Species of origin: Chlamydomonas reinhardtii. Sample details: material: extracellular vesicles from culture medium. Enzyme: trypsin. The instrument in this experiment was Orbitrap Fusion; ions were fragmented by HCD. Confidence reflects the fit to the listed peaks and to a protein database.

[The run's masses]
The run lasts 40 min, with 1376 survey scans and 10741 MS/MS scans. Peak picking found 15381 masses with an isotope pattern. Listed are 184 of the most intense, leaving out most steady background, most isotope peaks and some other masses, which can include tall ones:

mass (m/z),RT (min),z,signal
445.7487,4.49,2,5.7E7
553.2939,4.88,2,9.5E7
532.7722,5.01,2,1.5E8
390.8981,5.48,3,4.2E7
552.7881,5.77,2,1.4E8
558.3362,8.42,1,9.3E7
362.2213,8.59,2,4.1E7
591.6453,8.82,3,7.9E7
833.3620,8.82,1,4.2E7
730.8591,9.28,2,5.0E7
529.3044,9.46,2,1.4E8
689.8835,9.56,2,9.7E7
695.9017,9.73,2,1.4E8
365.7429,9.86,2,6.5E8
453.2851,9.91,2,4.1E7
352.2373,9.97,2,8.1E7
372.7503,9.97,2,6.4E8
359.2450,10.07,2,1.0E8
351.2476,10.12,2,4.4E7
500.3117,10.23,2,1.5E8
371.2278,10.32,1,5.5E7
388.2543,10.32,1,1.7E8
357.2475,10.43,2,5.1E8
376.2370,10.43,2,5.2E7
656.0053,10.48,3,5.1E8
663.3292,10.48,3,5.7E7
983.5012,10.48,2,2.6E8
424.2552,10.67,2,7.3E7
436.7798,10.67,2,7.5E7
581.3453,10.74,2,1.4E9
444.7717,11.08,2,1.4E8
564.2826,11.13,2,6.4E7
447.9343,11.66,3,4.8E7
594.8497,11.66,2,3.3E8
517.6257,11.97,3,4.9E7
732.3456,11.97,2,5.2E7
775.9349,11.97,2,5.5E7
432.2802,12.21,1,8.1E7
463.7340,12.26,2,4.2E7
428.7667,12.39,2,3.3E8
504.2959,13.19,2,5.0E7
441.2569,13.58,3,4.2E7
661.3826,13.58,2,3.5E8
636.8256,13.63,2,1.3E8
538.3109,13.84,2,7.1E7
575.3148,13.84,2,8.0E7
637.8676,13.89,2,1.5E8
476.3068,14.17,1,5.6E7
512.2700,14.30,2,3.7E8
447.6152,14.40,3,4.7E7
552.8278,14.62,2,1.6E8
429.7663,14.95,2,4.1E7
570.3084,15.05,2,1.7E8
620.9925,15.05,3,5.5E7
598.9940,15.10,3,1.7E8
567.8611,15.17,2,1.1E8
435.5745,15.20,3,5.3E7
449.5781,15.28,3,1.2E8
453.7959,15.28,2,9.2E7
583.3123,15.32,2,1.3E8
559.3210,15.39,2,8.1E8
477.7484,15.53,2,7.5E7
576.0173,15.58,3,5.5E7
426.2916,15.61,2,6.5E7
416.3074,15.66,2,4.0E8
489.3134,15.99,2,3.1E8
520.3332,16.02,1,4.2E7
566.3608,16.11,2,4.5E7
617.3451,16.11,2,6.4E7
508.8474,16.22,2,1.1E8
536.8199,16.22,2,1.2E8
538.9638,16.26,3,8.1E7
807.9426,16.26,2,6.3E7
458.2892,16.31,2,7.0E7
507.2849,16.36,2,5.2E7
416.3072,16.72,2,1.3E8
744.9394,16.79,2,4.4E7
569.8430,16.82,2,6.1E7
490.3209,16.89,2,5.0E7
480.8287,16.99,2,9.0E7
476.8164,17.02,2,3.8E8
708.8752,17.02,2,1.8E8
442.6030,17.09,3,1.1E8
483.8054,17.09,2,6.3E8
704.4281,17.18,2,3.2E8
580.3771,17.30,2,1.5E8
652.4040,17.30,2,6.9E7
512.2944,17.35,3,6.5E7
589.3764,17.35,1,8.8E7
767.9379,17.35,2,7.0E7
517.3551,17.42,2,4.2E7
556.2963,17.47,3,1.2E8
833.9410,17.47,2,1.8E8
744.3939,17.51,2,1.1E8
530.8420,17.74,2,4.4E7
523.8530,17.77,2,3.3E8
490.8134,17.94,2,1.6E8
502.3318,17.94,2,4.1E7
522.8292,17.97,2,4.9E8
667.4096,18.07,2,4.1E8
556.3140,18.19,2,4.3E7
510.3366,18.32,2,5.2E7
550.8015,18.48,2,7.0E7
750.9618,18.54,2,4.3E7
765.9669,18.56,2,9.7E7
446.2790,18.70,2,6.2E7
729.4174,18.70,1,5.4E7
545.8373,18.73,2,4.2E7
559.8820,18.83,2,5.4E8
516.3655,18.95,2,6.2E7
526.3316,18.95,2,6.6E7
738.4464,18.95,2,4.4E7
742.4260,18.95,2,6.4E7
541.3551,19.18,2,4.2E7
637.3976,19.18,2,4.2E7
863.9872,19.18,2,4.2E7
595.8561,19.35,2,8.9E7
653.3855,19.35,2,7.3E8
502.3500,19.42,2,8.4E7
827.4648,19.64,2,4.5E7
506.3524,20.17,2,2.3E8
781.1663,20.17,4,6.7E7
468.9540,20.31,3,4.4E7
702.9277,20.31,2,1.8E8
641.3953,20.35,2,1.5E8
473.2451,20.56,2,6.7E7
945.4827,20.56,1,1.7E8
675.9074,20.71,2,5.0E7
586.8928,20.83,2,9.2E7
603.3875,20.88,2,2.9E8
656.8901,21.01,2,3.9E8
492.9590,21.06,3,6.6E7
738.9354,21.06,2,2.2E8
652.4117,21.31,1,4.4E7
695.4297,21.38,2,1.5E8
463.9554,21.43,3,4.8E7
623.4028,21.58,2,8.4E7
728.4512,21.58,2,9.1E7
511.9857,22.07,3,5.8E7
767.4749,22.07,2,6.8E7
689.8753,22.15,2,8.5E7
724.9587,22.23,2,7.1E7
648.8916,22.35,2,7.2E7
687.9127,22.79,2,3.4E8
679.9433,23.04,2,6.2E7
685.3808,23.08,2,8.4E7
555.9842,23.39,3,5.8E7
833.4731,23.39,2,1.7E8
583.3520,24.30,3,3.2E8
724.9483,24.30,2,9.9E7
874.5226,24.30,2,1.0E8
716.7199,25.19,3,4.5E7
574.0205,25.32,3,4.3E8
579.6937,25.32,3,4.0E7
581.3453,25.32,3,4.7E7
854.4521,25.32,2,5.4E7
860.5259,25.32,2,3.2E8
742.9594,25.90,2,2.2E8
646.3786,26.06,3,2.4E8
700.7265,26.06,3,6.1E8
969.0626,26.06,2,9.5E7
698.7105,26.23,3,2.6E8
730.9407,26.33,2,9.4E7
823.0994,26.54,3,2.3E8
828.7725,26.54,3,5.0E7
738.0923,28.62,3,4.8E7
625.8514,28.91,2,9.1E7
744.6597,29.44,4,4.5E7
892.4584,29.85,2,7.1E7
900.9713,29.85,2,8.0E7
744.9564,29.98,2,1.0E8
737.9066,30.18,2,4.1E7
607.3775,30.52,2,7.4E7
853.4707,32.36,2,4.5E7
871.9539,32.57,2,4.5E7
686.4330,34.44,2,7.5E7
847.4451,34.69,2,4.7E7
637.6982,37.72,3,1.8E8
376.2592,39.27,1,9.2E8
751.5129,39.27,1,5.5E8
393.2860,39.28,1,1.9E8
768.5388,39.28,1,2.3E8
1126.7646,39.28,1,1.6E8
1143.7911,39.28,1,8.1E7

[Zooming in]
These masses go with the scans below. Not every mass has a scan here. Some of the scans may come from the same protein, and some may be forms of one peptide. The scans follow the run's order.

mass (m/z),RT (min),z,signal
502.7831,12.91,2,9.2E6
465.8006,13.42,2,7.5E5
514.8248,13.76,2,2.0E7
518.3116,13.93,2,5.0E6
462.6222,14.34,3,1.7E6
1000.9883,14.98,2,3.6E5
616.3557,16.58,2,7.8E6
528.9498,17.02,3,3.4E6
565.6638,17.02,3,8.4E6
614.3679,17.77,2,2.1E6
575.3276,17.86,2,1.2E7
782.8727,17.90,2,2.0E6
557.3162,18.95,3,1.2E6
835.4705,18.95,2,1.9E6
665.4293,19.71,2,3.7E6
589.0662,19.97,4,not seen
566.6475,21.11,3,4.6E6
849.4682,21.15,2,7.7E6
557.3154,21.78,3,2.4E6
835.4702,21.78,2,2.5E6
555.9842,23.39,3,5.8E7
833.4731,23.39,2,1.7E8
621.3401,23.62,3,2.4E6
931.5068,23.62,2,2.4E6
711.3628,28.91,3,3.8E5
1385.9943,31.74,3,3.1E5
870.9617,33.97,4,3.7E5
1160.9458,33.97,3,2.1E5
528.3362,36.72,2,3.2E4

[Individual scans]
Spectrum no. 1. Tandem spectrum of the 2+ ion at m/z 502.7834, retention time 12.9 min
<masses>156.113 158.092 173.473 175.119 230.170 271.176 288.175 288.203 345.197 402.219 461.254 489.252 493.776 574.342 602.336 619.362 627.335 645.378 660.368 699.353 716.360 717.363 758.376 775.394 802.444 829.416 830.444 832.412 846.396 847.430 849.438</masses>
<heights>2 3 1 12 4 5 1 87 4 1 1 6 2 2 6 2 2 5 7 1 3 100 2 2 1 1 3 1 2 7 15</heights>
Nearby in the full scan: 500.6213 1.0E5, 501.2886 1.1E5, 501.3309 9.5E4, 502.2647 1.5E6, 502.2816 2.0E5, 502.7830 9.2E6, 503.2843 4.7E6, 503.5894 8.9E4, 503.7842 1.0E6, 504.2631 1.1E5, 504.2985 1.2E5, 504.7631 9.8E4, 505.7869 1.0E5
Likeliest peptide: [TMT6plex]-DGSLDLR
Probability: 95%
Alternatives: n/a
Explained peaks:
| m/z | ion |
|---|---|
| 717.363 | b5 |
| 288.203 | y2 |
| 175.119 | y1 |
| 660.368 | y6 |
| 602.336 | b4 |
| 489.252 | b3 |
| 271.176 | y2-NH3 |
| 345.197 | b1 |
| 230.170 | cleaved tag |
| 830.444 | b6 |
| 158.092 | y1-NH3 |
| 574.342 | a4 |
| 493.776 | p-H2O^2 |
| 699.353 | b5-H2O |
| 402.219 | b2 |
| 461.254 | a3 |

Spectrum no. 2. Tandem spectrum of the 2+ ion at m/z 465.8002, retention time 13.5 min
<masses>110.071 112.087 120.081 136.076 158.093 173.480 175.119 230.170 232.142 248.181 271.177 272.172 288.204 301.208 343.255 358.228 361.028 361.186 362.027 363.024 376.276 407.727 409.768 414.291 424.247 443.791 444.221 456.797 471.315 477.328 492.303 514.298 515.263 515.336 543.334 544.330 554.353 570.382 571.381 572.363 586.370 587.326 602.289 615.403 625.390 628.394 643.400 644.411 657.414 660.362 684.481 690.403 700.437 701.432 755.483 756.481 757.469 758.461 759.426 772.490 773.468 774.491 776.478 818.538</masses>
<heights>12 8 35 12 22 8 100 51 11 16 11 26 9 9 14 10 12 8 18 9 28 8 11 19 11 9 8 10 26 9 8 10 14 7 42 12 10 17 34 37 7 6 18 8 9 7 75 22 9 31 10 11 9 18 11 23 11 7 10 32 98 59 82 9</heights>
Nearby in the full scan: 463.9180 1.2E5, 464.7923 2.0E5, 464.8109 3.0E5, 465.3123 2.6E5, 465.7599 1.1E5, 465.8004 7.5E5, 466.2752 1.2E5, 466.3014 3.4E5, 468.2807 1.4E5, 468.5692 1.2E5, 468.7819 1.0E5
Likeliest peptide: [TMT6plex]-GAITAIR
Probability: 90%
Alternatives: n/a
Explained peaks:
| m/z | ion |
|---|---|
| 175.119 | y1 |
| 643.400 | b5 |
| 230.170 | cleaved tag |
| 572.363 | b4 |
| 471.315 | b3 |
| 756.481 | b6 |
| 158.093 | y1-NH3 |
| 644.411 | y6 |
| 271.177 | y2-NH3 |
| 456.797 | p-H2O^2 |
| 554.353 | b4-H2O |
| 358.228 | b2 |
| 625.390 | b5-H2O |
| 288.204 | y2 |
| 615.403 | a5 |
| 112.087 | imm. R-NH3 |

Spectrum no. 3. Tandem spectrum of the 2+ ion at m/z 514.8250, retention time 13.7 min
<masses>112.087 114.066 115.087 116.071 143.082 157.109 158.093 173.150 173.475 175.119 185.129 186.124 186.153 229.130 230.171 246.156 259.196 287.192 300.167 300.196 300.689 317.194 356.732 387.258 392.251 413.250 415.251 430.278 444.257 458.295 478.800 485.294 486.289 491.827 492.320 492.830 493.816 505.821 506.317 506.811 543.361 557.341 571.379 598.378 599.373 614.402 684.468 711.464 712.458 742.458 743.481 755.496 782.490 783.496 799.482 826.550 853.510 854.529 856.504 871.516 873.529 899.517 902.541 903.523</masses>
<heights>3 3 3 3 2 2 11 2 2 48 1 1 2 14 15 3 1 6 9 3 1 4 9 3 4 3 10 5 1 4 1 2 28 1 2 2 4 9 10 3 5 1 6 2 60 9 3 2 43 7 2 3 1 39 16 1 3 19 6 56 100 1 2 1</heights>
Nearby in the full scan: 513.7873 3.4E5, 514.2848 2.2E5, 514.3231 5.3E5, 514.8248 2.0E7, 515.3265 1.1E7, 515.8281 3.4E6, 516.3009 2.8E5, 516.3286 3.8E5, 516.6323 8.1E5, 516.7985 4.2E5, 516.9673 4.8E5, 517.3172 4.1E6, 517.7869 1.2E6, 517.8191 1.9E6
Likeliest peptide: [TMT6plex]-GQALLAAR
Probability: 98%
Alternatives: n/a
Explained peaks:
| m/z | ion |
|---|---|
| 599.373 | b4 |
| 175.119 | y1 |
| 712.458 | b5 |
| 783.496 | b6 |
| 486.289 | b3 |
| 854.529 | b7 |
| 230.171 | cleaved tag |
| 229.130 | y2-NH3 |
| 158.093 | y1-NH3 |
| 415.251 | b2 |
| 506.317 | p-NH3^2 |
| 614.402 | y6 |
| 505.821 | p-H2O^2 |
| 300.167 | y3-NH3 |
| 742.458 | y7 |
| 287.192 | b1 |
| 571.379 | a4 |
| 543.361 | y5 |
| 430.278 | y4 |
| 458.295 | a3 |
| 317.194 | y3 |
| 413.250 | y4-NH3 |
| 112.087 | imm. R-NH3 |
| 246.156 | y2 |
| 387.258 | a2 |
| 115.087 | int AA-CO |
| 755.496 | a6 |
| 143.082 | int AA |
| 157.109 | y1-H2O |
| 259.196 | a1 |
| 185.129 | int AL |

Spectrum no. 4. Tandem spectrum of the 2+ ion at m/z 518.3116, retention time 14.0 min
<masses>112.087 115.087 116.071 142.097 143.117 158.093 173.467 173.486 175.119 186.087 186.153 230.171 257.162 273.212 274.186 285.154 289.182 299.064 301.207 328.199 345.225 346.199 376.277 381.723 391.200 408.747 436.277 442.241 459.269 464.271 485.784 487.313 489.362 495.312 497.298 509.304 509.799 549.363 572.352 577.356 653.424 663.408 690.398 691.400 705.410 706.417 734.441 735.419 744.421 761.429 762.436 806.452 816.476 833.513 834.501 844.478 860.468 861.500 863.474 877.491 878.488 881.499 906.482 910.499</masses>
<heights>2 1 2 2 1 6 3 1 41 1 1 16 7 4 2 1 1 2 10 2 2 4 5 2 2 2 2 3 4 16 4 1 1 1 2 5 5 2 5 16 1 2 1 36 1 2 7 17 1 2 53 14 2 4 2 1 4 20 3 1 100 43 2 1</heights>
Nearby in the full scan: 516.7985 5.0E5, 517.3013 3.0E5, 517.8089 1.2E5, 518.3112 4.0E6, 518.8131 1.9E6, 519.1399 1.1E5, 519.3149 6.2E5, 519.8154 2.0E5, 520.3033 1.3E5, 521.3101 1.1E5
Likeliest peptide: [TMT6plex]-AYINAVR
Probability: 99%
Alternatives: n/a
Explained peaks:
| m/z | ion |
|---|---|
| 762.436 | b5 |
| 175.119 | y1 |
| 691.400 | b4 |
| 861.500 | b6 |
| 735.419 | y6 |
| 577.356 | b3 |
| 464.271 | b2 |
| 230.171 | cleaved tag |
| 301.207 | b1 |
| 734.441 | a5 |
| 257.162 | y2-NH3 |
| 158.093 | y1-NH3 |
| 509.304 | p-H2O^2 |
| 572.352 | y5 |
| 509.799 | p-NH3^2 |
| 273.212 | a1 |
| 833.513 | a6 |
| 459.269 | y4 |
| 442.241 | y4-NH3 |
| 549.363 | a3 |
| 328.199 | y3-NH3 |
| 663.408 | a4 |
| 436.277 | a2 |
| 345.225 | y3 |
| 391.200 | int YIN |
| 274.186 | y2 |
| 112.087 | imm. R-NH3 |
| 744.421 | b5-H2O |
| 285.154 | int NAV |
| 844.478 | b6-NH3 |
| 186.087 | int NA |

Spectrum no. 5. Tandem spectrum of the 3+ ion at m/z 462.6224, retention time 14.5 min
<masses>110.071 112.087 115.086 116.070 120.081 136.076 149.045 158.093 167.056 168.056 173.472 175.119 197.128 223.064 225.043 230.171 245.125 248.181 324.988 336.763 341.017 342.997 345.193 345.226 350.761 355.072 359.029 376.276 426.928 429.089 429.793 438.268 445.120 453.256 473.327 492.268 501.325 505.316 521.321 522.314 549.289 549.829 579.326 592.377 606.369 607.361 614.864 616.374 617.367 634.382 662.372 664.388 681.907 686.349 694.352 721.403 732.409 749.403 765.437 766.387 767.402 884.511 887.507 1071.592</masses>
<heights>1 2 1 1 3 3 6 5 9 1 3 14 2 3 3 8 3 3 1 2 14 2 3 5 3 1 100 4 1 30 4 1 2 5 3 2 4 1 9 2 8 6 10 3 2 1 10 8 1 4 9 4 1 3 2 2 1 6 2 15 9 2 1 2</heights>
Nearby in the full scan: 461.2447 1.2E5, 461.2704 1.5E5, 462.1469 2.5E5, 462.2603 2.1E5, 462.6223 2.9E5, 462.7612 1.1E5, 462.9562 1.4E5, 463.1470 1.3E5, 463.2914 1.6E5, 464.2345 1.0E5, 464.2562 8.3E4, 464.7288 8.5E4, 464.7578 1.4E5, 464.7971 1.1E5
Likeliest peptide: [TMT6plex]-LK[TMT6plex]PEDGLR
Probability: 65%
Alternatives: n/a
Explained peaks:
| m/z | ion |
|---|---|
| 175.119 | y1 |
| 521.321 | b5^2 |
| 230.171 | cleaved tag |
| 549.829 | b6^2 |
| 345.226 | y3 |
| 158.093 | y1-NH3 |
| 350.761 | b2^2 |
| 686.349 | y6 |
| 606.369 | b7^2 |
| 522.314 | y7^2 |
| 112.087 | imm. R-NH3 |

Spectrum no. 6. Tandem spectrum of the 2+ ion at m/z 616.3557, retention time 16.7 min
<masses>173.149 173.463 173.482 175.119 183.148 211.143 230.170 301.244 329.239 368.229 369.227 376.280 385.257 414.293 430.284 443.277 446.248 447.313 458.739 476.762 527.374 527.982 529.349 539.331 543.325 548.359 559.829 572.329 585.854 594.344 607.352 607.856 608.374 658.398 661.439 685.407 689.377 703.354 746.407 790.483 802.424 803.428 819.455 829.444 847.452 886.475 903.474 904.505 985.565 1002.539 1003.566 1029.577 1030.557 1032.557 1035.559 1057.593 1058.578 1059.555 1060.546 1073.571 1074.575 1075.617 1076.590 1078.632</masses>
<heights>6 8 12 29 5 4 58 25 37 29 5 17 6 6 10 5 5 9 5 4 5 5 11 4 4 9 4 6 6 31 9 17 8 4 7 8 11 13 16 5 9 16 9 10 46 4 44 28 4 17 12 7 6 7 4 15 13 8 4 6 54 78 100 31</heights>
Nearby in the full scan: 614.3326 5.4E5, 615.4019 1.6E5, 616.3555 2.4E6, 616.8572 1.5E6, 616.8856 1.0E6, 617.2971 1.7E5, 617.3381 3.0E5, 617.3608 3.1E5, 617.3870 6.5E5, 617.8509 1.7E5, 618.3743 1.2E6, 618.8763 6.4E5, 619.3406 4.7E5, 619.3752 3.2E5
Likeliest peptide: [TMT6plex]-VTVC[Carbamidomethyl]GTPLR
Probability: 99%
Alternatives: n/a
Explained peaks:
| m/z | ion |
|---|---|
| 230.170 | cleaved tag |
| 847.452 | b6 |
| 903.474 | y8 |
| 329.239 | b1 |
| 368.229 | y3-NH3 |
| 175.119 | y1 |
| 301.244 | a1 |
| 746.407 | b5 |
| 1057.593 | b8 |
| 703.354 | y6 |
| 689.377 | b4 |
| 529.349 | b3 |
| 829.444 | b6-H2O |
| 430.284 | b2 |
| 607.352 | p-H2O^2 |
| 819.455 | a6 |
| 802.424 | y7 |
| 385.257 | y3 |
| 543.325 | y5 |

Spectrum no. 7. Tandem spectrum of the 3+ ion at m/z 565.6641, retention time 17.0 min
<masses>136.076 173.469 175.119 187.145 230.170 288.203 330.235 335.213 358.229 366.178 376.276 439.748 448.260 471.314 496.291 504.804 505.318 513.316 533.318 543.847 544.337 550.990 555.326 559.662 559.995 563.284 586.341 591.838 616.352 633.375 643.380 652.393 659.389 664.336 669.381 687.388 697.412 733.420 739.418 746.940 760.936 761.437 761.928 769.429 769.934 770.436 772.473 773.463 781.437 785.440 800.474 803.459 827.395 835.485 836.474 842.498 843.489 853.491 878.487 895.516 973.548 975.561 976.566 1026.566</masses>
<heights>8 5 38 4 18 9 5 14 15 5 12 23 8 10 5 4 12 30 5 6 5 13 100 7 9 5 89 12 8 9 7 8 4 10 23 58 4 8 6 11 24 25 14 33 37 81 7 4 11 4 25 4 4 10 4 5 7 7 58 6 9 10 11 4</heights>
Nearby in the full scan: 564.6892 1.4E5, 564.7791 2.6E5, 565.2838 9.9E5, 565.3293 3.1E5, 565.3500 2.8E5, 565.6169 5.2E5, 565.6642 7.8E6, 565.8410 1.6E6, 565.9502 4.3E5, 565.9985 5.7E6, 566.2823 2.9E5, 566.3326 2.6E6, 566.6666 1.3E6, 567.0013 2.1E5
Likeliest peptide: [TMT6plex]-QLDTLPERPLQR
Probability: 99%
Alternatives: n/a
Explained peaks:
| m/z | ion |
|---|---|
| 555.326 | y9^2 |
| 586.341 | b3 |
| 878.487 | y7-NH3 |
| 687.388 | b4 |
| 175.119 | y1 |
| 513.316 | y4 |
| 761.437 | b11^2 isotope |
| 800.474 | b5 |
| 760.936 | b11^2 |
| 669.381 | y11^2 |
| 439.748 | y7-NH3^2 |
| 230.170 | cleaved tag |
| 358.229 | b1 |
| 335.213 | y5^2 |
| 591.838 | b8^2 |
| 781.437 | y6-NH3 |
| 471.314 | b2 |
| 559.995 | p-NH3^3 |
| 448.260 | y7^2 |
| 652.393 | y5-NH3 |
| 772.473 | a5 |
| 559.662 | p-H2O^3 |
| 895.516 | y7 |
| 330.235 | a1 |
| 496.291 | y4-NH3 |
| 1026.566 | b7 |
| 504.804 | y8^2 |

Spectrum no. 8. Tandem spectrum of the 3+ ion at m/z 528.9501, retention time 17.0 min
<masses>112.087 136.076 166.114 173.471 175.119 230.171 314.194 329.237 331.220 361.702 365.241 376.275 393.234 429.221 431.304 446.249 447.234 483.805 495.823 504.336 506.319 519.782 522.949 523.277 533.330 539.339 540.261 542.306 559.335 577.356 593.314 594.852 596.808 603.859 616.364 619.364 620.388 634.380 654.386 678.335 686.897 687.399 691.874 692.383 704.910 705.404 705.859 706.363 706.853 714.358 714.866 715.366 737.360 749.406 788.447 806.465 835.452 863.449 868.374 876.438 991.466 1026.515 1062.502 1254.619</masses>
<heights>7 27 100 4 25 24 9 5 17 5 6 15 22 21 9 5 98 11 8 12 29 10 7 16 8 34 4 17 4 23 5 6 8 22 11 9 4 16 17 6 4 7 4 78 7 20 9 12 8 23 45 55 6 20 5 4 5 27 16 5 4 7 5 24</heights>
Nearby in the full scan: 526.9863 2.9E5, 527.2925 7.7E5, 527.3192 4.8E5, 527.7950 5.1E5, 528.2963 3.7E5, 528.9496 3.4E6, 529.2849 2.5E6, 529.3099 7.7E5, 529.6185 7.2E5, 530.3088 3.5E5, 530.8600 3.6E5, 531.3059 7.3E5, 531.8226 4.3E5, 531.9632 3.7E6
Likeliest peptide: [TMT6plex]-YLADGNYLDRR
Probability: 99%
Alternatives: n/a
Explained peaks:
| m/z | ion |
|---|---|
| 166.114 | y2^2 |
| 447.234 | y7^2 |
| 692.383 | b4 |
| 506.319 | b2 |
| 863.449 | b6 |
| 136.076 | imm. Y |
| 175.119 | y1 |
| 1254.619 | b9 |
| 230.171 | cleaved tag |
| 577.356 | b3 |
| 393.234 | b1 |
| 429.221 | y3-NH3 |
| 749.406 | b5 |
| 542.306 | y4-NH3 |
| 331.220 | y2 |
| 523.277 | p-NH3^3 |
| 706.363 | b10^2 isotope |
| 705.859 | b10^2 |
| 314.194 | y2-NH3 |
| 596.808 | y10^2 |
| 522.949 | p-H2O^3 |
| 1026.515 | b7 |
| 112.087 | imm. R-NH3 |
| 365.241 | a1 |
| 446.249 | y3 |
| 361.702 | y5^2 |
| 876.438 | y7-NH3 |
| 1062.502 | y9-NH3 |
| 835.452 | a6 |
| 991.466 | y8-NH3 |
| 540.261 | y9^2 |
| 559.335 | y4 |

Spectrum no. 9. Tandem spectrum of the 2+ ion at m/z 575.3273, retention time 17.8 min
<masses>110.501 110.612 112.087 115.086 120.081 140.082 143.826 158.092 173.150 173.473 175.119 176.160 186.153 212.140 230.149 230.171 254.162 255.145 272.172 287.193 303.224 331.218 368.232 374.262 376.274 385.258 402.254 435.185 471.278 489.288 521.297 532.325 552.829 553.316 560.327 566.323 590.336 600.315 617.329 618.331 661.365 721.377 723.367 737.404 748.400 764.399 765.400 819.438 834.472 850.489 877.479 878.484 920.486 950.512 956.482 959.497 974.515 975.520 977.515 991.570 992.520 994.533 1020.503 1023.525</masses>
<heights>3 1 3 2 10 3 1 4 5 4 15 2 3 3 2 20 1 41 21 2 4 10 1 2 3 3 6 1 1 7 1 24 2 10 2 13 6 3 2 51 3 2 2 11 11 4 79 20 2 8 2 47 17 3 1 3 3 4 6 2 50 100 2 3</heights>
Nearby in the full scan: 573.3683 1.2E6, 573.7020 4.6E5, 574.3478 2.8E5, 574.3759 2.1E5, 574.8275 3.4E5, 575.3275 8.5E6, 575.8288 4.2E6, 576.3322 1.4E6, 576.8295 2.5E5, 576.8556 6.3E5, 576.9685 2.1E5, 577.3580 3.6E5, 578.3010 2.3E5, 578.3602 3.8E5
Likeliest peptide: [TMT6plex]-TASEFIPR
Probability: 99%
Alternatives: n/a
Explained peaks:
| m/z | ion |
|---|---|
| 765.400 | b5 |
| 618.331 | b4 |
| 878.484 | b6 |
| 255.145 | y2-NH3 |
| 532.325 | y4 |
| 272.172 | y2 |
| 819.438 | y7 |
| 230.171 | cleaved tag |
| 175.119 | y1 |
| 566.323 | p-H2O^2 |
| 737.404 | a5 |
| 748.400 | y6 |
| 331.218 | b1 |
| 120.081 | imm. F |
| 850.489 | a6 |
| 489.288 | b3 |
| 590.336 | a4 |
| 402.254 | b2 |
| 303.224 | a1 |
| 158.092 | y1-NH3 |
| 112.087 | imm. R-NH3 |
| 661.365 | y5 |
| 385.258 | y3 |
| 600.315 | b4-H2O |
| 374.262 | a2 |
| 435.185 | int ASEF |
| 368.232 | y3-NH3 |
| 254.162 | y2-H2O |
| 471.278 | b3-H2O |

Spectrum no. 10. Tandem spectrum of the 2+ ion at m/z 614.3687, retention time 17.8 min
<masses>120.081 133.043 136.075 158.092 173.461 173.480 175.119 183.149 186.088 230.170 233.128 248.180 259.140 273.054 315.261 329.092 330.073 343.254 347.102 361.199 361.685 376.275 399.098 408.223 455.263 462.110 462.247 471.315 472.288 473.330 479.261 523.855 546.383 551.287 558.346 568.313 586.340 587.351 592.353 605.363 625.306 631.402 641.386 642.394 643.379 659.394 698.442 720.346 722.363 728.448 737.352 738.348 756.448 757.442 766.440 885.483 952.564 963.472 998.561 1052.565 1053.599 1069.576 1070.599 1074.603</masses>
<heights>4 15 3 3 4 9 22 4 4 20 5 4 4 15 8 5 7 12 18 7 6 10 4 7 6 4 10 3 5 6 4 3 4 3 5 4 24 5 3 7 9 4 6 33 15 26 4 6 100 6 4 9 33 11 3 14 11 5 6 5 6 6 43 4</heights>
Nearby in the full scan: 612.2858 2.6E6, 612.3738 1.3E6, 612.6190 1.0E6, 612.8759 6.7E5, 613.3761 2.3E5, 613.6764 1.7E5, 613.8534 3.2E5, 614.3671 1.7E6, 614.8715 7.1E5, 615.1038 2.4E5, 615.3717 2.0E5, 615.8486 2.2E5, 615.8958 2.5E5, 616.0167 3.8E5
Likeliest peptide: [TMT6plex]-IQDGLPVTR
Probability: 80%
Alternatives: n/a
Explained peaks:
| m/z | ion |
|---|---|
| 642.394 | y6 |
| 756.448 | b5 |
| 586.340 | b3 |
| 175.119 | y1 |
| 230.170 | cleaved tag |
| 885.483 | y8 |
| 343.254 | b1 |
| 952.564 | b7 |
| 315.261 | a1 |
| 605.363 | p-H2O^2 |
| 455.263 | y4-NH3 |
| 728.448 | a5 |
| 558.346 | a3 |
| 472.288 | y4 |
| 259.140 | y2-NH3 |
| 471.315 | b2 |
| 158.092 | y1-NH3 |

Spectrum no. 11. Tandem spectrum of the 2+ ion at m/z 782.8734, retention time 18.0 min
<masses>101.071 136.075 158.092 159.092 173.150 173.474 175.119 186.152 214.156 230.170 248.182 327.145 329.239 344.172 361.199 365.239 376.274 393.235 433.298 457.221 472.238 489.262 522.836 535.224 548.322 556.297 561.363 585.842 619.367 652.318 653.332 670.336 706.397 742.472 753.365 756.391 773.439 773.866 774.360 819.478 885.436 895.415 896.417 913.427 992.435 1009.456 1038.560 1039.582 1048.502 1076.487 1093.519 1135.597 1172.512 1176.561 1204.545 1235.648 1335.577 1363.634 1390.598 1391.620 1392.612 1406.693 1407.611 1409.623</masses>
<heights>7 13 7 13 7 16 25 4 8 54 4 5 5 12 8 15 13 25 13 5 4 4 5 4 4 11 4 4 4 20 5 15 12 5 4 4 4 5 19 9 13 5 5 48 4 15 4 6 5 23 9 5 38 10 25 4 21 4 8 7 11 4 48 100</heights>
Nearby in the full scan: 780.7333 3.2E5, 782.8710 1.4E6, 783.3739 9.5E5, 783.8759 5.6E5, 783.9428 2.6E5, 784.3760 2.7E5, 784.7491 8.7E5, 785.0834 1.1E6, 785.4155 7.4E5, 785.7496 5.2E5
Likeliest peptide: [TMT6plex]-YYNNEYQWR
Probability: 99%
Alternatives: n/a
Explained peaks:
| m/z | ion |
|---|---|
| 230.170 | cleaved tag |
| 913.427 | b5 |
| 1172.512 | y8 |
| 175.119 | y1 |
| 393.235 | b1 |
| 1204.545 | b7 |
| 1076.487 | b6 |
| 652.318 | y4 |
| 774.360 | p-NH3^2 |
| 365.239 | a1 |
| 1009.456 | y7 |
| 670.336 | b3 |
| 159.092 | imm. W |
| 136.075 | imm. Y |
| 885.436 | a5 |
| 344.172 | y2-NH3 |
| 556.297 | b2 |
| 1176.561 | a7 |
| 361.199 | y2 |
| 158.092 | y1-NH3 |
| 101.071 | imm. Q |
| 896.417 | y6 isotope |
| 1048.502 | a6 |
| 773.866 | p-H2O^2 |
| 895.415 | y6 |
| 472.238 | y3-NH3 |
| 992.435 | y7-NH3 |
| 489.262 | y3 |

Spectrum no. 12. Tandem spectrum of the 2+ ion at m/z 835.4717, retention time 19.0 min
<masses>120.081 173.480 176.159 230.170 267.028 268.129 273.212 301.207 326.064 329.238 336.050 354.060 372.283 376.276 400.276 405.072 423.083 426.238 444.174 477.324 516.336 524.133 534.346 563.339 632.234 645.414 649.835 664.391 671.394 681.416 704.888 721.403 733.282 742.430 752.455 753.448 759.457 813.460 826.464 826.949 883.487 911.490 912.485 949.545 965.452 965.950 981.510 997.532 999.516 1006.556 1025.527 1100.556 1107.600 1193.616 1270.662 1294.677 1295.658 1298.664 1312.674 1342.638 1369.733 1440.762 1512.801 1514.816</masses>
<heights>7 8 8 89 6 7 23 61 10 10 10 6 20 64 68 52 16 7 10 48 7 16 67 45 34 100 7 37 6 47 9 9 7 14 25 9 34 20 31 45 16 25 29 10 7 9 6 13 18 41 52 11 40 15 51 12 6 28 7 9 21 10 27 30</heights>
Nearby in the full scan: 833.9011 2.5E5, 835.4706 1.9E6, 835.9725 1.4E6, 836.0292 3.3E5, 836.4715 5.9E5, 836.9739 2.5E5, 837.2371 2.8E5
Likeliest peptide: [TMT6plex]-AVYTGW[Trp->Kynurenin]NPATK[TMT6plex]
Probability: 90%
Alternatives: n/a
Explained peaks:
| m/z | ion |
|---|---|
| 645.414 | y4 |
| 230.170 | cleaved tag |
| 400.276 | b2 |
| 376.276 | y1 |
| 301.207 | b1 |
| 1025.527 | b7 |
| 1270.662 | y9 |
| 477.324 | y2 |
| 563.339 | b3 |
| 826.949 | p-NH3^2 |
| 1006.556 | y7 |
| 1107.600 | y8 |
| 664.391 | b4 |
| 759.457 | y5 |
| 826.464 | p-H2O^2 |
| 912.485 | b6 isotope |
| 911.490 | b6 |
| 273.212 | a1 |
| 1369.733 | y10 |
| 372.283 | a2 |
| 883.487 | a6 |
| 1193.616 | b9 |
| 742.430 | y5-NH3 |
| 997.532 | a7 |
| 721.403 | b5 |

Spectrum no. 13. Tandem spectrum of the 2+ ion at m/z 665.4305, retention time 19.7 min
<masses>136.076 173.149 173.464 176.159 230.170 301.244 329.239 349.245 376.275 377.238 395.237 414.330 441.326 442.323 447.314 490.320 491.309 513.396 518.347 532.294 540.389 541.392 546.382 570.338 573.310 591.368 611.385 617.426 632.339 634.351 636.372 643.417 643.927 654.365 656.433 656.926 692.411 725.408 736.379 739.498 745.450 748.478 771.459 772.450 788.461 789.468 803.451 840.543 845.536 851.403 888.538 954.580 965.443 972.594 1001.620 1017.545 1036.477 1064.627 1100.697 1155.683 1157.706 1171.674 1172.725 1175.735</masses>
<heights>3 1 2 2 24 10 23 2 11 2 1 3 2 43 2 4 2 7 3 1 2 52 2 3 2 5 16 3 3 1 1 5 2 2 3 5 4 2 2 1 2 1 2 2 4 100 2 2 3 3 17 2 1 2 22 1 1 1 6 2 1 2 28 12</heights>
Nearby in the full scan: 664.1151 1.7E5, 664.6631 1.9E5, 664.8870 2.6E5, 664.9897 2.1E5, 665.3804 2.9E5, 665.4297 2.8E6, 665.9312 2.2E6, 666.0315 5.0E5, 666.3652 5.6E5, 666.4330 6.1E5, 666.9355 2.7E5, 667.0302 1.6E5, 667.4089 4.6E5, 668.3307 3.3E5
Likeliest peptide: [TMT6plex]-VLVPTTNK[TMT6plex]
Probability: 99%
Alternatives: n/a
Explained peaks:
| m/z | ion |
|---|---|
| 789.468 | y5 |
| 541.392 | b3 |
| 442.323 | b2 |
| 230.170 | cleaved tag |
| 329.239 | b1 |
| 1001.620 | y7 |
| 888.538 | y6 |
| 376.275 | y1 |
| 301.244 | a1 |
| 513.396 | a3 |
| 591.368 | y3 |
| 490.320 | y2 |
| 692.411 | y4 |
| 414.330 | a2 |
| 771.459 | y5-H2O |
| 772.450 | y5-NH3 |
| 954.580 | b7 |
| 840.543 | b6 |
| 395.237 | y5^2 |
| 739.498 | b5 |

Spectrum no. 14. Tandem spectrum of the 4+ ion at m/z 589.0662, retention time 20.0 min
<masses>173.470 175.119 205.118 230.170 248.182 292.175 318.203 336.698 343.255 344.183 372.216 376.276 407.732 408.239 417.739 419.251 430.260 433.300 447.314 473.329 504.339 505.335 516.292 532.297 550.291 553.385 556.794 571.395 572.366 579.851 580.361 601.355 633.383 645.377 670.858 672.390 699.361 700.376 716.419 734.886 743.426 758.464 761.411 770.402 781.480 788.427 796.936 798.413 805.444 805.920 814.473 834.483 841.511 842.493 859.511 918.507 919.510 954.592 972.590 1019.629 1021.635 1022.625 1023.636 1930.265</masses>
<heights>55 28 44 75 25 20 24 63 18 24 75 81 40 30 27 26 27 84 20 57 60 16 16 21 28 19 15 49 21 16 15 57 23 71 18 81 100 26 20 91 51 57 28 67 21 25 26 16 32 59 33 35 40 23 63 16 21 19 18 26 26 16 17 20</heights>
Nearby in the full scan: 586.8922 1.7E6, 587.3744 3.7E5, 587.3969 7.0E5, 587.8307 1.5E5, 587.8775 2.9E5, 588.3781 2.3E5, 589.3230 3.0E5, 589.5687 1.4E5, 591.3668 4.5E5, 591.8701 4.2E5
Likeliest peptide: unidentified

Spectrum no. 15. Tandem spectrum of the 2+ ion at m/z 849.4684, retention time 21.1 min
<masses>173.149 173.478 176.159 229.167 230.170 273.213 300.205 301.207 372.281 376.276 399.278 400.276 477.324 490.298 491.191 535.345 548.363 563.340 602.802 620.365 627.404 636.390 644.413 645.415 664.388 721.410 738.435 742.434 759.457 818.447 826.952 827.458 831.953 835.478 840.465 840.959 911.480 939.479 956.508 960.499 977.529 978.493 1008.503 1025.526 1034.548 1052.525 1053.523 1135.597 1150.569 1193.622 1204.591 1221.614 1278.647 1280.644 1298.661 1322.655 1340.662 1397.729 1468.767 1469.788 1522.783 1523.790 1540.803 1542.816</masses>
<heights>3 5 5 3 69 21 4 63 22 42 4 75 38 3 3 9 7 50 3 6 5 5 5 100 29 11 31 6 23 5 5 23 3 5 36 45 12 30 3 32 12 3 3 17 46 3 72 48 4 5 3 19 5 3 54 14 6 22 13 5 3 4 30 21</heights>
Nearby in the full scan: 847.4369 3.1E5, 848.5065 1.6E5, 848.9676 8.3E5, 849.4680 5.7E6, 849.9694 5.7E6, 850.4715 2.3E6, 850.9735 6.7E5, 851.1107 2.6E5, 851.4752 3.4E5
Compared with scan 12, the neutral mass is about 27.99 Da heavier. The peaks in common include scan 12's b2, b3, b4, b5, y1, y2, y4 and y5. Moved by the same mass: that scan's b6 to 939.479, b7 to 1053.523, b9 to 1221.614, y7 to 1034.548, y8 to 1135.597.
Likeliest peptide: [TMT6plex]-AVYTGW[Dioxidation]NPATK[TMT6plex]
Probability: 90%
Alternatives: n/a
Explained peaks:
| m/z | ion |
|---|---|
| 645.415 | y4 |
| 400.276 | b2 |
| 1053.523 | b7 |
| 230.170 | cleaved tag |
| 301.207 | b1 |
| 1298.661 | y9 |
| 563.340 | b3 |
| 1135.597 | y8 |
| 1034.548 | y7 |
| 840.959 | p-NH3^2 |
| 376.276 | y1 |
| 477.324 | y2 |
| 840.465 | p-H2O^2 |
| 960.499 | y6-NH3 |
| 939.479 | b6 |
| 664.388 | b4 |
| 759.457 | y5 |
| 372.281 | a2 |
| 1397.729 | y10 |
| 273.213 | a1 |
| 1221.614 | b9 |
| 1025.526 | a7 |
| 1322.655 | b10 |
| 977.529 | y6 |
| 911.480 | a6 |
| 721.410 | b5 |
| 535.345 | a3 |
| 548.363 | y3 |
| 742.434 | y5-NH3 |
| 636.390 | a4 |
| 1193.622 | a9 |
| 627.404 | y4-H2O |
| 1150.569 | b8 |
| 491.191 | int TGW[Dioxidation]N |
| 1204.591 | b9-NH3 |
| 1280.644 | y9-H2O |

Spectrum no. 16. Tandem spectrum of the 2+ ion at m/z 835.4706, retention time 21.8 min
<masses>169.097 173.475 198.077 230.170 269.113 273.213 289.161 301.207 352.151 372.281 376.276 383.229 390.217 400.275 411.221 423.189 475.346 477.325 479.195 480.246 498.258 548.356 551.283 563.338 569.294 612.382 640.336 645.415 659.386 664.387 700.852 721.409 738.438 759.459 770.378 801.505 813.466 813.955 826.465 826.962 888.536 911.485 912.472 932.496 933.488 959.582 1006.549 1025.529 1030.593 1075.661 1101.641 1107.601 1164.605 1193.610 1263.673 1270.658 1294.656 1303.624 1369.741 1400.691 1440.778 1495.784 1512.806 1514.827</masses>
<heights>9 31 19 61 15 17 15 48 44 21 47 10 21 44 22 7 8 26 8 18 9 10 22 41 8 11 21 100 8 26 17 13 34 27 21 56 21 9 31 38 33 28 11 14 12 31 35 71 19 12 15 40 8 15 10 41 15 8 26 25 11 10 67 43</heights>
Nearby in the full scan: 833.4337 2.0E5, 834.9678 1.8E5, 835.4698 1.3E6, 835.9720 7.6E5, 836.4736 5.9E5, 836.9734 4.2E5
The same precursor as scan 12, but 3 min later. The peaks in common include that scan's y1, y2, y4, y5, y7, y8, y9 and y10.
Likeliest peptide: [TMT6plex]-AVYTGW[Trp->Kynurenin]NPATK[TMT6plex]
Probability: 90%
Alternatives: n/a
Explained peaks:
| m/z | ion |
|---|---|
| 645.415 | y4 |
| 1025.529 | b7 |
| 230.170 | cleaved tag |
| 301.207 | b1 |
| 376.276 | y1 |
| 400.275 | b2 |
| 1270.658 | y9 |
| 563.338 | b3 |
| 1107.601 | y8 |
| 826.962 | p-NH3^2 |
| 1006.549 | y7 |
| 826.465 | p-H2O^2 |
| 911.485 | b6 |
| 759.459 | y5 |
| 477.325 | y2 |
| 664.387 | b4 |
| 1369.741 | y10 |
| 372.281 | a2 |
| 273.213 | a1 |
| 1294.656 | b10 |
| 1193.610 | b9 |
| 932.496 | y6-NH3 |
| 721.409 | b5 |
| 548.356 | y3 |
| 169.097 | int PA |

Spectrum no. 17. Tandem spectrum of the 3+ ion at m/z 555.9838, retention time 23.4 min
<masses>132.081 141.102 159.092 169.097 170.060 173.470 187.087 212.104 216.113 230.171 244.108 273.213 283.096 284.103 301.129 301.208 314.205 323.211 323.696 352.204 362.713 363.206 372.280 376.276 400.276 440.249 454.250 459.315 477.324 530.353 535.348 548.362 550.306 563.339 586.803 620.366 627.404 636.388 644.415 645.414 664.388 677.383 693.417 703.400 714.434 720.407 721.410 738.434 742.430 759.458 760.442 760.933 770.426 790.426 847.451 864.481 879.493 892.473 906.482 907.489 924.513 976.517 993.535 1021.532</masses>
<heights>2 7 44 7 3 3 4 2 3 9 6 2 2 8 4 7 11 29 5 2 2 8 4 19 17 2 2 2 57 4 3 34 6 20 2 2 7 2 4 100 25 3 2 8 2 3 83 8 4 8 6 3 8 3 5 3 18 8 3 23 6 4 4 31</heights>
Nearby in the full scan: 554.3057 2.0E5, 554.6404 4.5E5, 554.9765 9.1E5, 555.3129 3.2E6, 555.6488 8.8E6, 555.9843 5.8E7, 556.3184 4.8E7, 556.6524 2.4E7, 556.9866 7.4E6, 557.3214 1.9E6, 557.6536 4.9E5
Relative to scan 16, this peptide measures about 4.00 Da lighter. The peaks in common include that scan's b3, b4, b5, y1, y2, y3, y4 and y5. Shifted by that mass: scan 16's b6 to 907.489, b7 to 1021.532.
Likeliest peptide: [TMT6plex]-AVYTGWNPATK[TMT6plex]
Probability: 99%
Alternatives: n/a
Explained peaks:
| m/z | ion |
|---|---|
| 645.414 | y4 |
| 721.410 | b5 |
| 477.324 | y2 |
| 159.092 | imm. W |
| 548.362 | y3 |
| 1021.532 | b7 |
| 323.211 | y4^2 |
| 664.388 | b4 |
| 907.489 | b6 |
| 563.339 | b3 |
| 376.276 | y1 |
| 879.493 | a6 |
| 400.276 | b2 |
| 314.205 | y4-H2O^2 |
| 230.171 | cleaved tag |
| 759.458 | y5 |
| 703.400 | b5-H2O |
| 301.208 | b1 |
| 627.404 | y4-H2O |
| 169.097 | int PA |
| 141.102 | int PA-CO |
| 550.306 | p-NH3^3 |
| 244.108 | int GW |
| 993.535 | a7 |
| 530.353 | y3-H2O |
| 742.430 | y5-NH3 |
| 301.129 | int WN |
| 372.280 | a2 |
| 216.113 | int GW-CO |
| 535.348 | a3 |
| 693.417 | a5 |
| 212.104 | int NP |
| 459.315 | y2-H2O |
| 273.213 | a1 |

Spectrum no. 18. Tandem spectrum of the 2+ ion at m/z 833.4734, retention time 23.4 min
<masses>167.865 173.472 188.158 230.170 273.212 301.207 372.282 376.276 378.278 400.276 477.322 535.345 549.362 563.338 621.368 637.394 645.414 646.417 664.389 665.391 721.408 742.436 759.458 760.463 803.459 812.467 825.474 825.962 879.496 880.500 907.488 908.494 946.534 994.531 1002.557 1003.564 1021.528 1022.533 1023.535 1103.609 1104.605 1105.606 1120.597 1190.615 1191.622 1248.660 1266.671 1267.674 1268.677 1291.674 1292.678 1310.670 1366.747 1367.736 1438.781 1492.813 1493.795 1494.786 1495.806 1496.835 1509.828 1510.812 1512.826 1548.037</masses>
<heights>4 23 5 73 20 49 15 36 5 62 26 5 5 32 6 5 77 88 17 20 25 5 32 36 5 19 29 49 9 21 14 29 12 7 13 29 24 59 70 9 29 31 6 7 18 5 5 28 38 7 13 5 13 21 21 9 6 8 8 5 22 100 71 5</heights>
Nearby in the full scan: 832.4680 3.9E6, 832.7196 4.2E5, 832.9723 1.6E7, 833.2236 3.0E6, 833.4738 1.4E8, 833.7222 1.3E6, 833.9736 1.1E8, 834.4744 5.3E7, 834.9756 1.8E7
Same neutral mass as scan 17, at another charge and at about the same time. Recurring here: that scan's b4, b5, b6, b7, y1, y2, y4 and y5.
Likeliest peptide: [TMT6plex]-AVYTGWNPATK[TMT6plex]
Probability: 99%
Alternatives: n/a
Explained peaks:
| m/z | ion |
|---|---|
| 645.414 | y4 |
| 230.170 | cleaved tag |
| 400.276 | b2 |
| 301.207 | b1 |
| 376.276 | y1 |
| 563.338 | b3 |
| 759.458 | y5 |
| 477.322 | y2 |
| 721.408 | b5 |
| 1021.528 | b7 |
| 273.212 | a1 |
| 664.389 | b4 |
| 372.282 | a2 |
| 907.488 | b6 |
| 1002.557 | y7 |
| 1103.609 | y8 |
| 879.496 | a6 |
| 535.345 | a3 |
| 742.436 | y5-NH3 |
| 1248.660 | y9-H2O |
| 1266.671 | y9 |

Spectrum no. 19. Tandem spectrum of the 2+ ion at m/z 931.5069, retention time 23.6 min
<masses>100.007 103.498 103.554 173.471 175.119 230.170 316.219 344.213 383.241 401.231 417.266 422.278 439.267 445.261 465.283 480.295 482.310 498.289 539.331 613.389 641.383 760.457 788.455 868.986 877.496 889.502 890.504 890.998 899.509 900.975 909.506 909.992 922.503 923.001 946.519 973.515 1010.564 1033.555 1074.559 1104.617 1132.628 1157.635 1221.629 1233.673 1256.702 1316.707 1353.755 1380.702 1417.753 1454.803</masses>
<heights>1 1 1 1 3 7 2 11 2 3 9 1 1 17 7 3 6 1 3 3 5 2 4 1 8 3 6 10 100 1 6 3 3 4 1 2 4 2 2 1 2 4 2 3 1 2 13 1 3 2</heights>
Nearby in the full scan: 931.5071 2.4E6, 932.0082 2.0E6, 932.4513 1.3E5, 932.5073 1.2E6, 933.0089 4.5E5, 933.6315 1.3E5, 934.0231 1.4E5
Likeliest peptide: [TMT6plex]-NTPVFTGSVTM[Oxidation]PPIR
Probability: 99%
Alternatives: n/a
Explained peaks:
| m/z | ion |
|---|---|
| 899.509 | p-CH4SO^2 |
| 445.261 | b2 |
| 1353.755 | y13-CH4SO |
| 344.213 | b1 |
| 417.266 | a2 |
| 230.170 | cleaved tag |
| 465.283 | y4-NH3 |
| 482.310 | y4 |
| 641.383 | b4 |
| 1157.635 | y11-CH4SO |
| 923.001 | p-NH3^2 |
| 788.455 | b5 |
| 1010.564 | y10-CH4SO |
| 1417.753 | y13 |
| 613.389 | a4 |
| 1233.673 | b10 |
| 922.503 | p-H2O^2 |
| 175.119 | y1 |
| 889.502 | b6 |
| 316.219 | a1 |
| 973.515 | y9 |
| 1316.707 | b11-CH4SO |
| 1221.629 | y11 |
| 1033.555 | b8 |
| 1074.559 | y10 |
| 760.457 | a5 |
| 1454.803 | y14-CH4SO |
| 1132.628 | b9 |
| 1256.702 | y12-CH4SO |
| 946.519 | b7 |
| 1380.702 | b11 |

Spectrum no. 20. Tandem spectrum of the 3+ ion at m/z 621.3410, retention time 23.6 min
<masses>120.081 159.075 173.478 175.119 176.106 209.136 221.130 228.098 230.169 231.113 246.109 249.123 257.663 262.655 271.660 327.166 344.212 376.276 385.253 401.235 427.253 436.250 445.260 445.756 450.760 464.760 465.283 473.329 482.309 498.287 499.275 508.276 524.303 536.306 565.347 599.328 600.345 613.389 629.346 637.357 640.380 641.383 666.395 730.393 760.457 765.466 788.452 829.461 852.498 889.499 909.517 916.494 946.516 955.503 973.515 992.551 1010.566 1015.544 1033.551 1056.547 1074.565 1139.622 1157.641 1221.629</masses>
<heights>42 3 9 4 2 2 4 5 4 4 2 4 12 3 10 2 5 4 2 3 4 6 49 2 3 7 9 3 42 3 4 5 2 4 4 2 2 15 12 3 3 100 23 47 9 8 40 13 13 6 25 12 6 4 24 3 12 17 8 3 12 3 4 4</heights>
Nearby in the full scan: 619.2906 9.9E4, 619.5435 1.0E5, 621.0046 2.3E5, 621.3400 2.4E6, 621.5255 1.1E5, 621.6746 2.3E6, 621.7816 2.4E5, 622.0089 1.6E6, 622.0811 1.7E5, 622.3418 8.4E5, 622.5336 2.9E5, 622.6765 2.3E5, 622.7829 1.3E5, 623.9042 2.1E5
The same neutral mass as scan 19, at another charge and at about the same time. The peaks in common include scan 19's b6, b7, b8, y1, y4, y9, y10 and y11.
Likeliest peptide: [TMT6plex]-NTPVFTGSVTM[Oxidation]PPIR
Probability: 99%
Alternatives: n/a
Explained peaks:
| m/z | ion |
|---|---|
| 641.383 | b4 |
| 445.260 | b2 |
| 730.393 | y6 |
| 120.081 | imm. F |
| 482.309 | y4 |
| 788.452 | b5 |
| 909.517 | y9-CH4SO |
| 973.515 | y9 |
| 666.395 | y6-CH4SO |
| 1015.544 | b8-H2O |
| 613.389 | a4 |
| 829.461 | y7 |
| 852.498 | y8-CH4SO |
| 1074.565 | y10 |
| 629.346 | y5 |
| 916.494 | y8 |
| 1010.566 | y10-CH4SO |
| 760.457 | a5 |
| 465.283 | y4-NH3 |
| 1033.551 | b8 |
| 765.466 | y7-CH4SO |
| 889.499 | b6 |
| 946.516 | b7 |
| 344.212 | b1 |
| 228.098 | int TGS-H2O |
| 427.253 | b2-H2O |
| 231.113 | int FT-H2O |
| 565.347 | y5-CH4SO |
| 175.119 | y1 |
| 249.123 | int FT |
| 221.130 | int FT-CO |
| 955.503 | y9-H2O |
| 1221.629 | y11 |
| 230.169 | cleaved tag |
| 1056.547 | y10-H2O |
| 159.075 | int TG |
| 385.253 | y3 |
| 246.109 | int TGS |
| 524.303 | b3-H2O |

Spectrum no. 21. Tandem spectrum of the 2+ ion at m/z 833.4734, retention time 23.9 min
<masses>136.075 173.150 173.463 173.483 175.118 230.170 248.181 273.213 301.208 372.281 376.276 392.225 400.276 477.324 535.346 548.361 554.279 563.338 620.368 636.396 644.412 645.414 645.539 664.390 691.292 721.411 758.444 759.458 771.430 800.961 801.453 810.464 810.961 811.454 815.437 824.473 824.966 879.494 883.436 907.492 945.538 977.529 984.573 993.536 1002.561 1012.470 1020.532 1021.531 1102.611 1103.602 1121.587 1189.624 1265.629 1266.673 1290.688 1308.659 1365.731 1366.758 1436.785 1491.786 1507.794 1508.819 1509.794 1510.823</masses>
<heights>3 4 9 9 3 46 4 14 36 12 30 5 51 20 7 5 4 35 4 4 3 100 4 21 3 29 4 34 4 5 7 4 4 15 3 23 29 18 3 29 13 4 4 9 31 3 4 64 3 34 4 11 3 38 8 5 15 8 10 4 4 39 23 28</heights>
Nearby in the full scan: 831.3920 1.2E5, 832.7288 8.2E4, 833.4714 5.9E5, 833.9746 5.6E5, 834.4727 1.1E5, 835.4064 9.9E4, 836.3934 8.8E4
The same precursor as scan 18. The peaks in common include scan 18's b7, y1, y2, y4, y5, y7, y8 and y9.
Likeliest peptide: [TMT6plex]-AVYTGWNPATK[TMT6plex]
Probability: 99%
Alternatives: n/a
Explained peaks:
| m/z | ion |
|---|---|
| 645.414 | y4 |
| 1021.531 | b7 |
| 400.276 | b2 |
| 230.170 | cleaved tag |
| 1266.673 | y9 |
| 301.208 | b1 |
| 563.338 | b3 |
| 1103.602 | y8 |
| 759.458 | y5 |
| 1002.561 | y7 |
| 376.276 | y1 |
| 907.492 | b6 |
| 721.411 | b5 |
| 824.966 | p-NH3^2 |
| 824.473 | p-H2O^2 |
| 664.390 | b4 |
| 477.324 | y2 |
| 879.494 | a6 |
| 1365.731 | y10 |
| 273.213 | a1 |
| 945.538 | y6 |
| 372.281 | a2 |
| 1189.624 | b9 |
| 993.536 | a7 |
| 535.346 | a3 |
| 548.361 | y3 |
| 636.396 | a4 |
| 136.075 | imm. Y |

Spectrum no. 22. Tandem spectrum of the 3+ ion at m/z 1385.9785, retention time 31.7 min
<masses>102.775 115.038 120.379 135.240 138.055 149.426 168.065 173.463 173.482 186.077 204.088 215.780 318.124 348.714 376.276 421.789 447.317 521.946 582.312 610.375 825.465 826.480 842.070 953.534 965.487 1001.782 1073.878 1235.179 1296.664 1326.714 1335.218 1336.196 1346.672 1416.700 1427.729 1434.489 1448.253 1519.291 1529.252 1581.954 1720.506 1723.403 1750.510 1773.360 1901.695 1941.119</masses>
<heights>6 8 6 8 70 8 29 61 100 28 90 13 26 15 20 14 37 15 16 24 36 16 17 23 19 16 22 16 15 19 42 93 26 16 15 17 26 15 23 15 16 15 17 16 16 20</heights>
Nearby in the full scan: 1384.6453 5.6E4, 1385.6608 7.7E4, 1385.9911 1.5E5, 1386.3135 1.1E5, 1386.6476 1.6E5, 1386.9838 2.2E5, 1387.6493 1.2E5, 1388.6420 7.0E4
Likeliest peptide: no peptide assigned

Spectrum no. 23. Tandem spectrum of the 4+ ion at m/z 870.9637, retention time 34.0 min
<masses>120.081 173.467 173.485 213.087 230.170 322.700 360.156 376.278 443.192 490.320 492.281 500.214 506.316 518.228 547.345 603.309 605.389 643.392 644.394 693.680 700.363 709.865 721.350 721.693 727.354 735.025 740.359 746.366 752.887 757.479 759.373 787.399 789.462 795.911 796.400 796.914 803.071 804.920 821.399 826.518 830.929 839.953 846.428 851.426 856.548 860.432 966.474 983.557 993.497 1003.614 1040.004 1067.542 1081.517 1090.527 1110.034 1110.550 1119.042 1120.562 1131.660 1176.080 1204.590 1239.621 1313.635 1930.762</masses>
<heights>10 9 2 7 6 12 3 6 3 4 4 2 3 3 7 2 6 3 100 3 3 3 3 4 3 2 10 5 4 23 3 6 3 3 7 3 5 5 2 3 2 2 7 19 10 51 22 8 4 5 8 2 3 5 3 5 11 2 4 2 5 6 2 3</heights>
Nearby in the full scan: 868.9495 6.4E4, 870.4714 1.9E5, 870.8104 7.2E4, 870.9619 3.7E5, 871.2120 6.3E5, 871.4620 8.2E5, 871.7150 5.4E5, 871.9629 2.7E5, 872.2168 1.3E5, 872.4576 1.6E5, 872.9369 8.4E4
Likeliest peptide: [TMT6plex]-YLVPSH[Carbamidomethyl]PSYSSSQPDFTGLGAFVIPGNK[TMT6plex]
Probability: 90%
Alternatives: n/a
Explained peaks:
| m/z | ion |
|---|---|
| 644.394 | y4 |
| 860.432 | b13^2 |
| 757.479 | y5 |
| 966.474 | b15^2 |
| 851.426 | b13-H2O^2 |
| 322.700 | y4^2 |
| 1119.042 | b18^2 |
| 120.081 | imm. F |
| 856.548 | y6 |
| 1040.004 | b16^2 |
| 983.557 | b6 |
| 547.345 | y3 |
| 796.400 | b12^2 |
| 213.087 | int PD |
| 376.278 | y1 |
| 1239.621 | b21^2 |
| 230.170 | cleaved tag |
| 605.389 | b3 |
| 787.399 | b12-H2O^2 |
| 1003.614 | y7 |
| 1090.527 | b17^2 |
| 752.887 | b11^2 |
| 490.320 | y2 |
| 1131.660 | y9 |
| 492.281 | b6^2 |
| 1110.034 | b18-H2O^2 |
| 1081.517 | b17-H2O^2 |
| 700.363 | b10-H2O^2 |
| 360.156 | int PDF |
| 518.228 | int PDFTG |
| 789.462 | b5 |
| 506.316 | b2 |
| 1067.542 | y19-NH3^2 |

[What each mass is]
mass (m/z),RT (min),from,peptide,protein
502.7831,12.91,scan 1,[TMT6plex]-DGSLDLR,Polycystin cation channel PKD1/PKD2 domain-containing protein (A0A2K3CZJ6)
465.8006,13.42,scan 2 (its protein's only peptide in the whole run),[TMT6plex]-GAITAIR,Mitochondrial carrier protein (A0A2K3DQ02) (rests on one peptide)
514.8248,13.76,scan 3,[TMT6plex]-GQALLAAR,Polycystin cation channel PKD1/PKD2 domain-containing protein (A0A2K3CZJ6)
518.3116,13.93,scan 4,[TMT6plex]-AYINAVR,Uncharacterized protein (A0A2K3CSK3)
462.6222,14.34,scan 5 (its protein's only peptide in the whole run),[TMT6plex]-LK[TMT6plex]PEDGLR (uncertain),"Uncharacterized protein (A0A2K3CTA4), if the peptide is right (rests on one peptide)"
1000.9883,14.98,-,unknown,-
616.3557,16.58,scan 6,[TMT6plex]-VTVC[Carbamidomethyl]GTPLR,Polycystin cation channel PKD1/PKD2 domain-containing protein (A0A2K3CZJ6)
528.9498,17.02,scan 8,[TMT6plex]-YLADGNYLDRR,Polycystin cation channel PKD1/PKD2 domain-containing protein (A0A2K3CZJ6)
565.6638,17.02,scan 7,[TMT6plex]-QLDTLPERPLQR,Polycystin cation channel PKD1/PKD2 domain-containing protein (A0A2K3CZJ6)
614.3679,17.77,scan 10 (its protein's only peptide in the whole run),[TMT6plex]-IQDGLPVTR (uncertain),"Hydroxyproline O-arabinosyltransferase-like domain-containing protein (A8IVX4), if the peptide is right (rests on one peptide)"
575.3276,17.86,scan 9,[TMT6plex]-TASEFIPR,Polycystin cation channel PKD1/PKD2 domain-containing protein (A0A2K3CZJ6)
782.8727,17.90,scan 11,[TMT6plex]-YYNNEYQWR,Polycystin cation channel PKD1/PKD2 domain-containing protein (A0A2K3CZJ6)
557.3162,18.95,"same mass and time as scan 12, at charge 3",[TMT6plex]-AVYTGW[Trp->Kynurenin]NPATK[TMT6plex],Hydroxyproline-rich cell wall protein (A0A2K3CSG2)
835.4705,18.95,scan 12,[TMT6plex]-AVYTGW[Trp->Kynurenin]NPATK[TMT6plex],Hydroxyproline-rich cell wall protein (A0A2K3CSG2)
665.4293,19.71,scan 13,[TMT6plex]-VLVPTTNK[TMT6plex],Uncharacterized protein (A0A2K3CSK3)
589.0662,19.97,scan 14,unknown,-
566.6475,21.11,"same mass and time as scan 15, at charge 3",[TMT6plex]-AVYTGW[Dioxidation]NPATK[TMT6plex],Hydroxyproline-rich cell wall protein (A0A2K3CSG2)
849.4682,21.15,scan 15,[TMT6plex]-AVYTGW[Dioxidation]NPATK[TMT6plex],Hydroxyproline-rich cell wall protein (A0A2K3CSG2)
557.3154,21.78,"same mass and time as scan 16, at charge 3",[TMT6plex]-AVYTGW[Trp->Kynurenin]NPATK[TMT6plex],Hydroxyproline-rich cell wall protein (A0A2K3CSG2)
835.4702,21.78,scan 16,[TMT6plex]-AVYTGW[Trp->Kynurenin]NPATK[TMT6plex],Hydroxyproline-rich cell wall protein (A0A2K3CSG2)
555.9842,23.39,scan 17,[TMT6plex]-AVYTGWNPATK[TMT6plex],Hydroxyproline-rich cell wall protein (A0A2K3CSG2)
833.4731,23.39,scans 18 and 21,[TMT6plex]-AVYTGWNPATK[TMT6plex],Hydroxyproline-rich cell wall protein (A0A2K3CSG2)
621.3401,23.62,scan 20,[TMT6plex]-NTPVFTGSVTM[Oxidation]PPIR,Polycystin cation channel PKD1/PKD2 domain-containing protein (A0A2K3CZJ6)
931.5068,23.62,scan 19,[TMT6plex]-NTPVFTGSVTM[Oxidation]PPIR,Polycystin cation channel PKD1/PKD2 domain-containing protein (A0A2K3CZJ6)
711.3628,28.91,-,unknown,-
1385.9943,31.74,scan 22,unknown,-
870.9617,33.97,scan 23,[TMT6plex]-YLVPSH[Carbamidomethyl]PSYSSSQPDFTGLGAFVIPGNK[TMT6plex],Hydroxyproline-rich cell wall protein (A0A2K3CSG2)
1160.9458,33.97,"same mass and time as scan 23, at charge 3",[TMT6plex]-YLVPSH[Carbamidomethyl]PSYSSSQPDFTGLGAFVIPGNK[TMT6plex],Hydroxyproline-rich cell wall protein (A0A2K3CSG2)
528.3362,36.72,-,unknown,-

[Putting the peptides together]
- Scans 1, 3, 6, 7, 8, 9, 11, 19 and 20: 8 peptides of Polycystin cation channel PKD1/PKD2 domain-containing protein (CHLRE_13g569550v5, A0A2K3CZJ6). These scans cover residues 264-275, 322-330, 1747-1762, 2974-2984, 3679-3686, 4174-4188 and 4291-4298 of its 4408 residues.
- Scans 4 and 13: 2 peptides of Uncharacterized protein (CHLRE_16g691450v5, A0A2K3CSK3). These scans cover residues 81-88 and 173-179 of its 680 residues.
- Scans 12, 15, 16, 17, 18, 21 and 23: 2 peptides of Hydroxyproline-rich cell wall protein (CHLRE_16g693500v5, A0A2K3CSG2). These scans cover residues 51-78 and 182-192 of its 421 residues.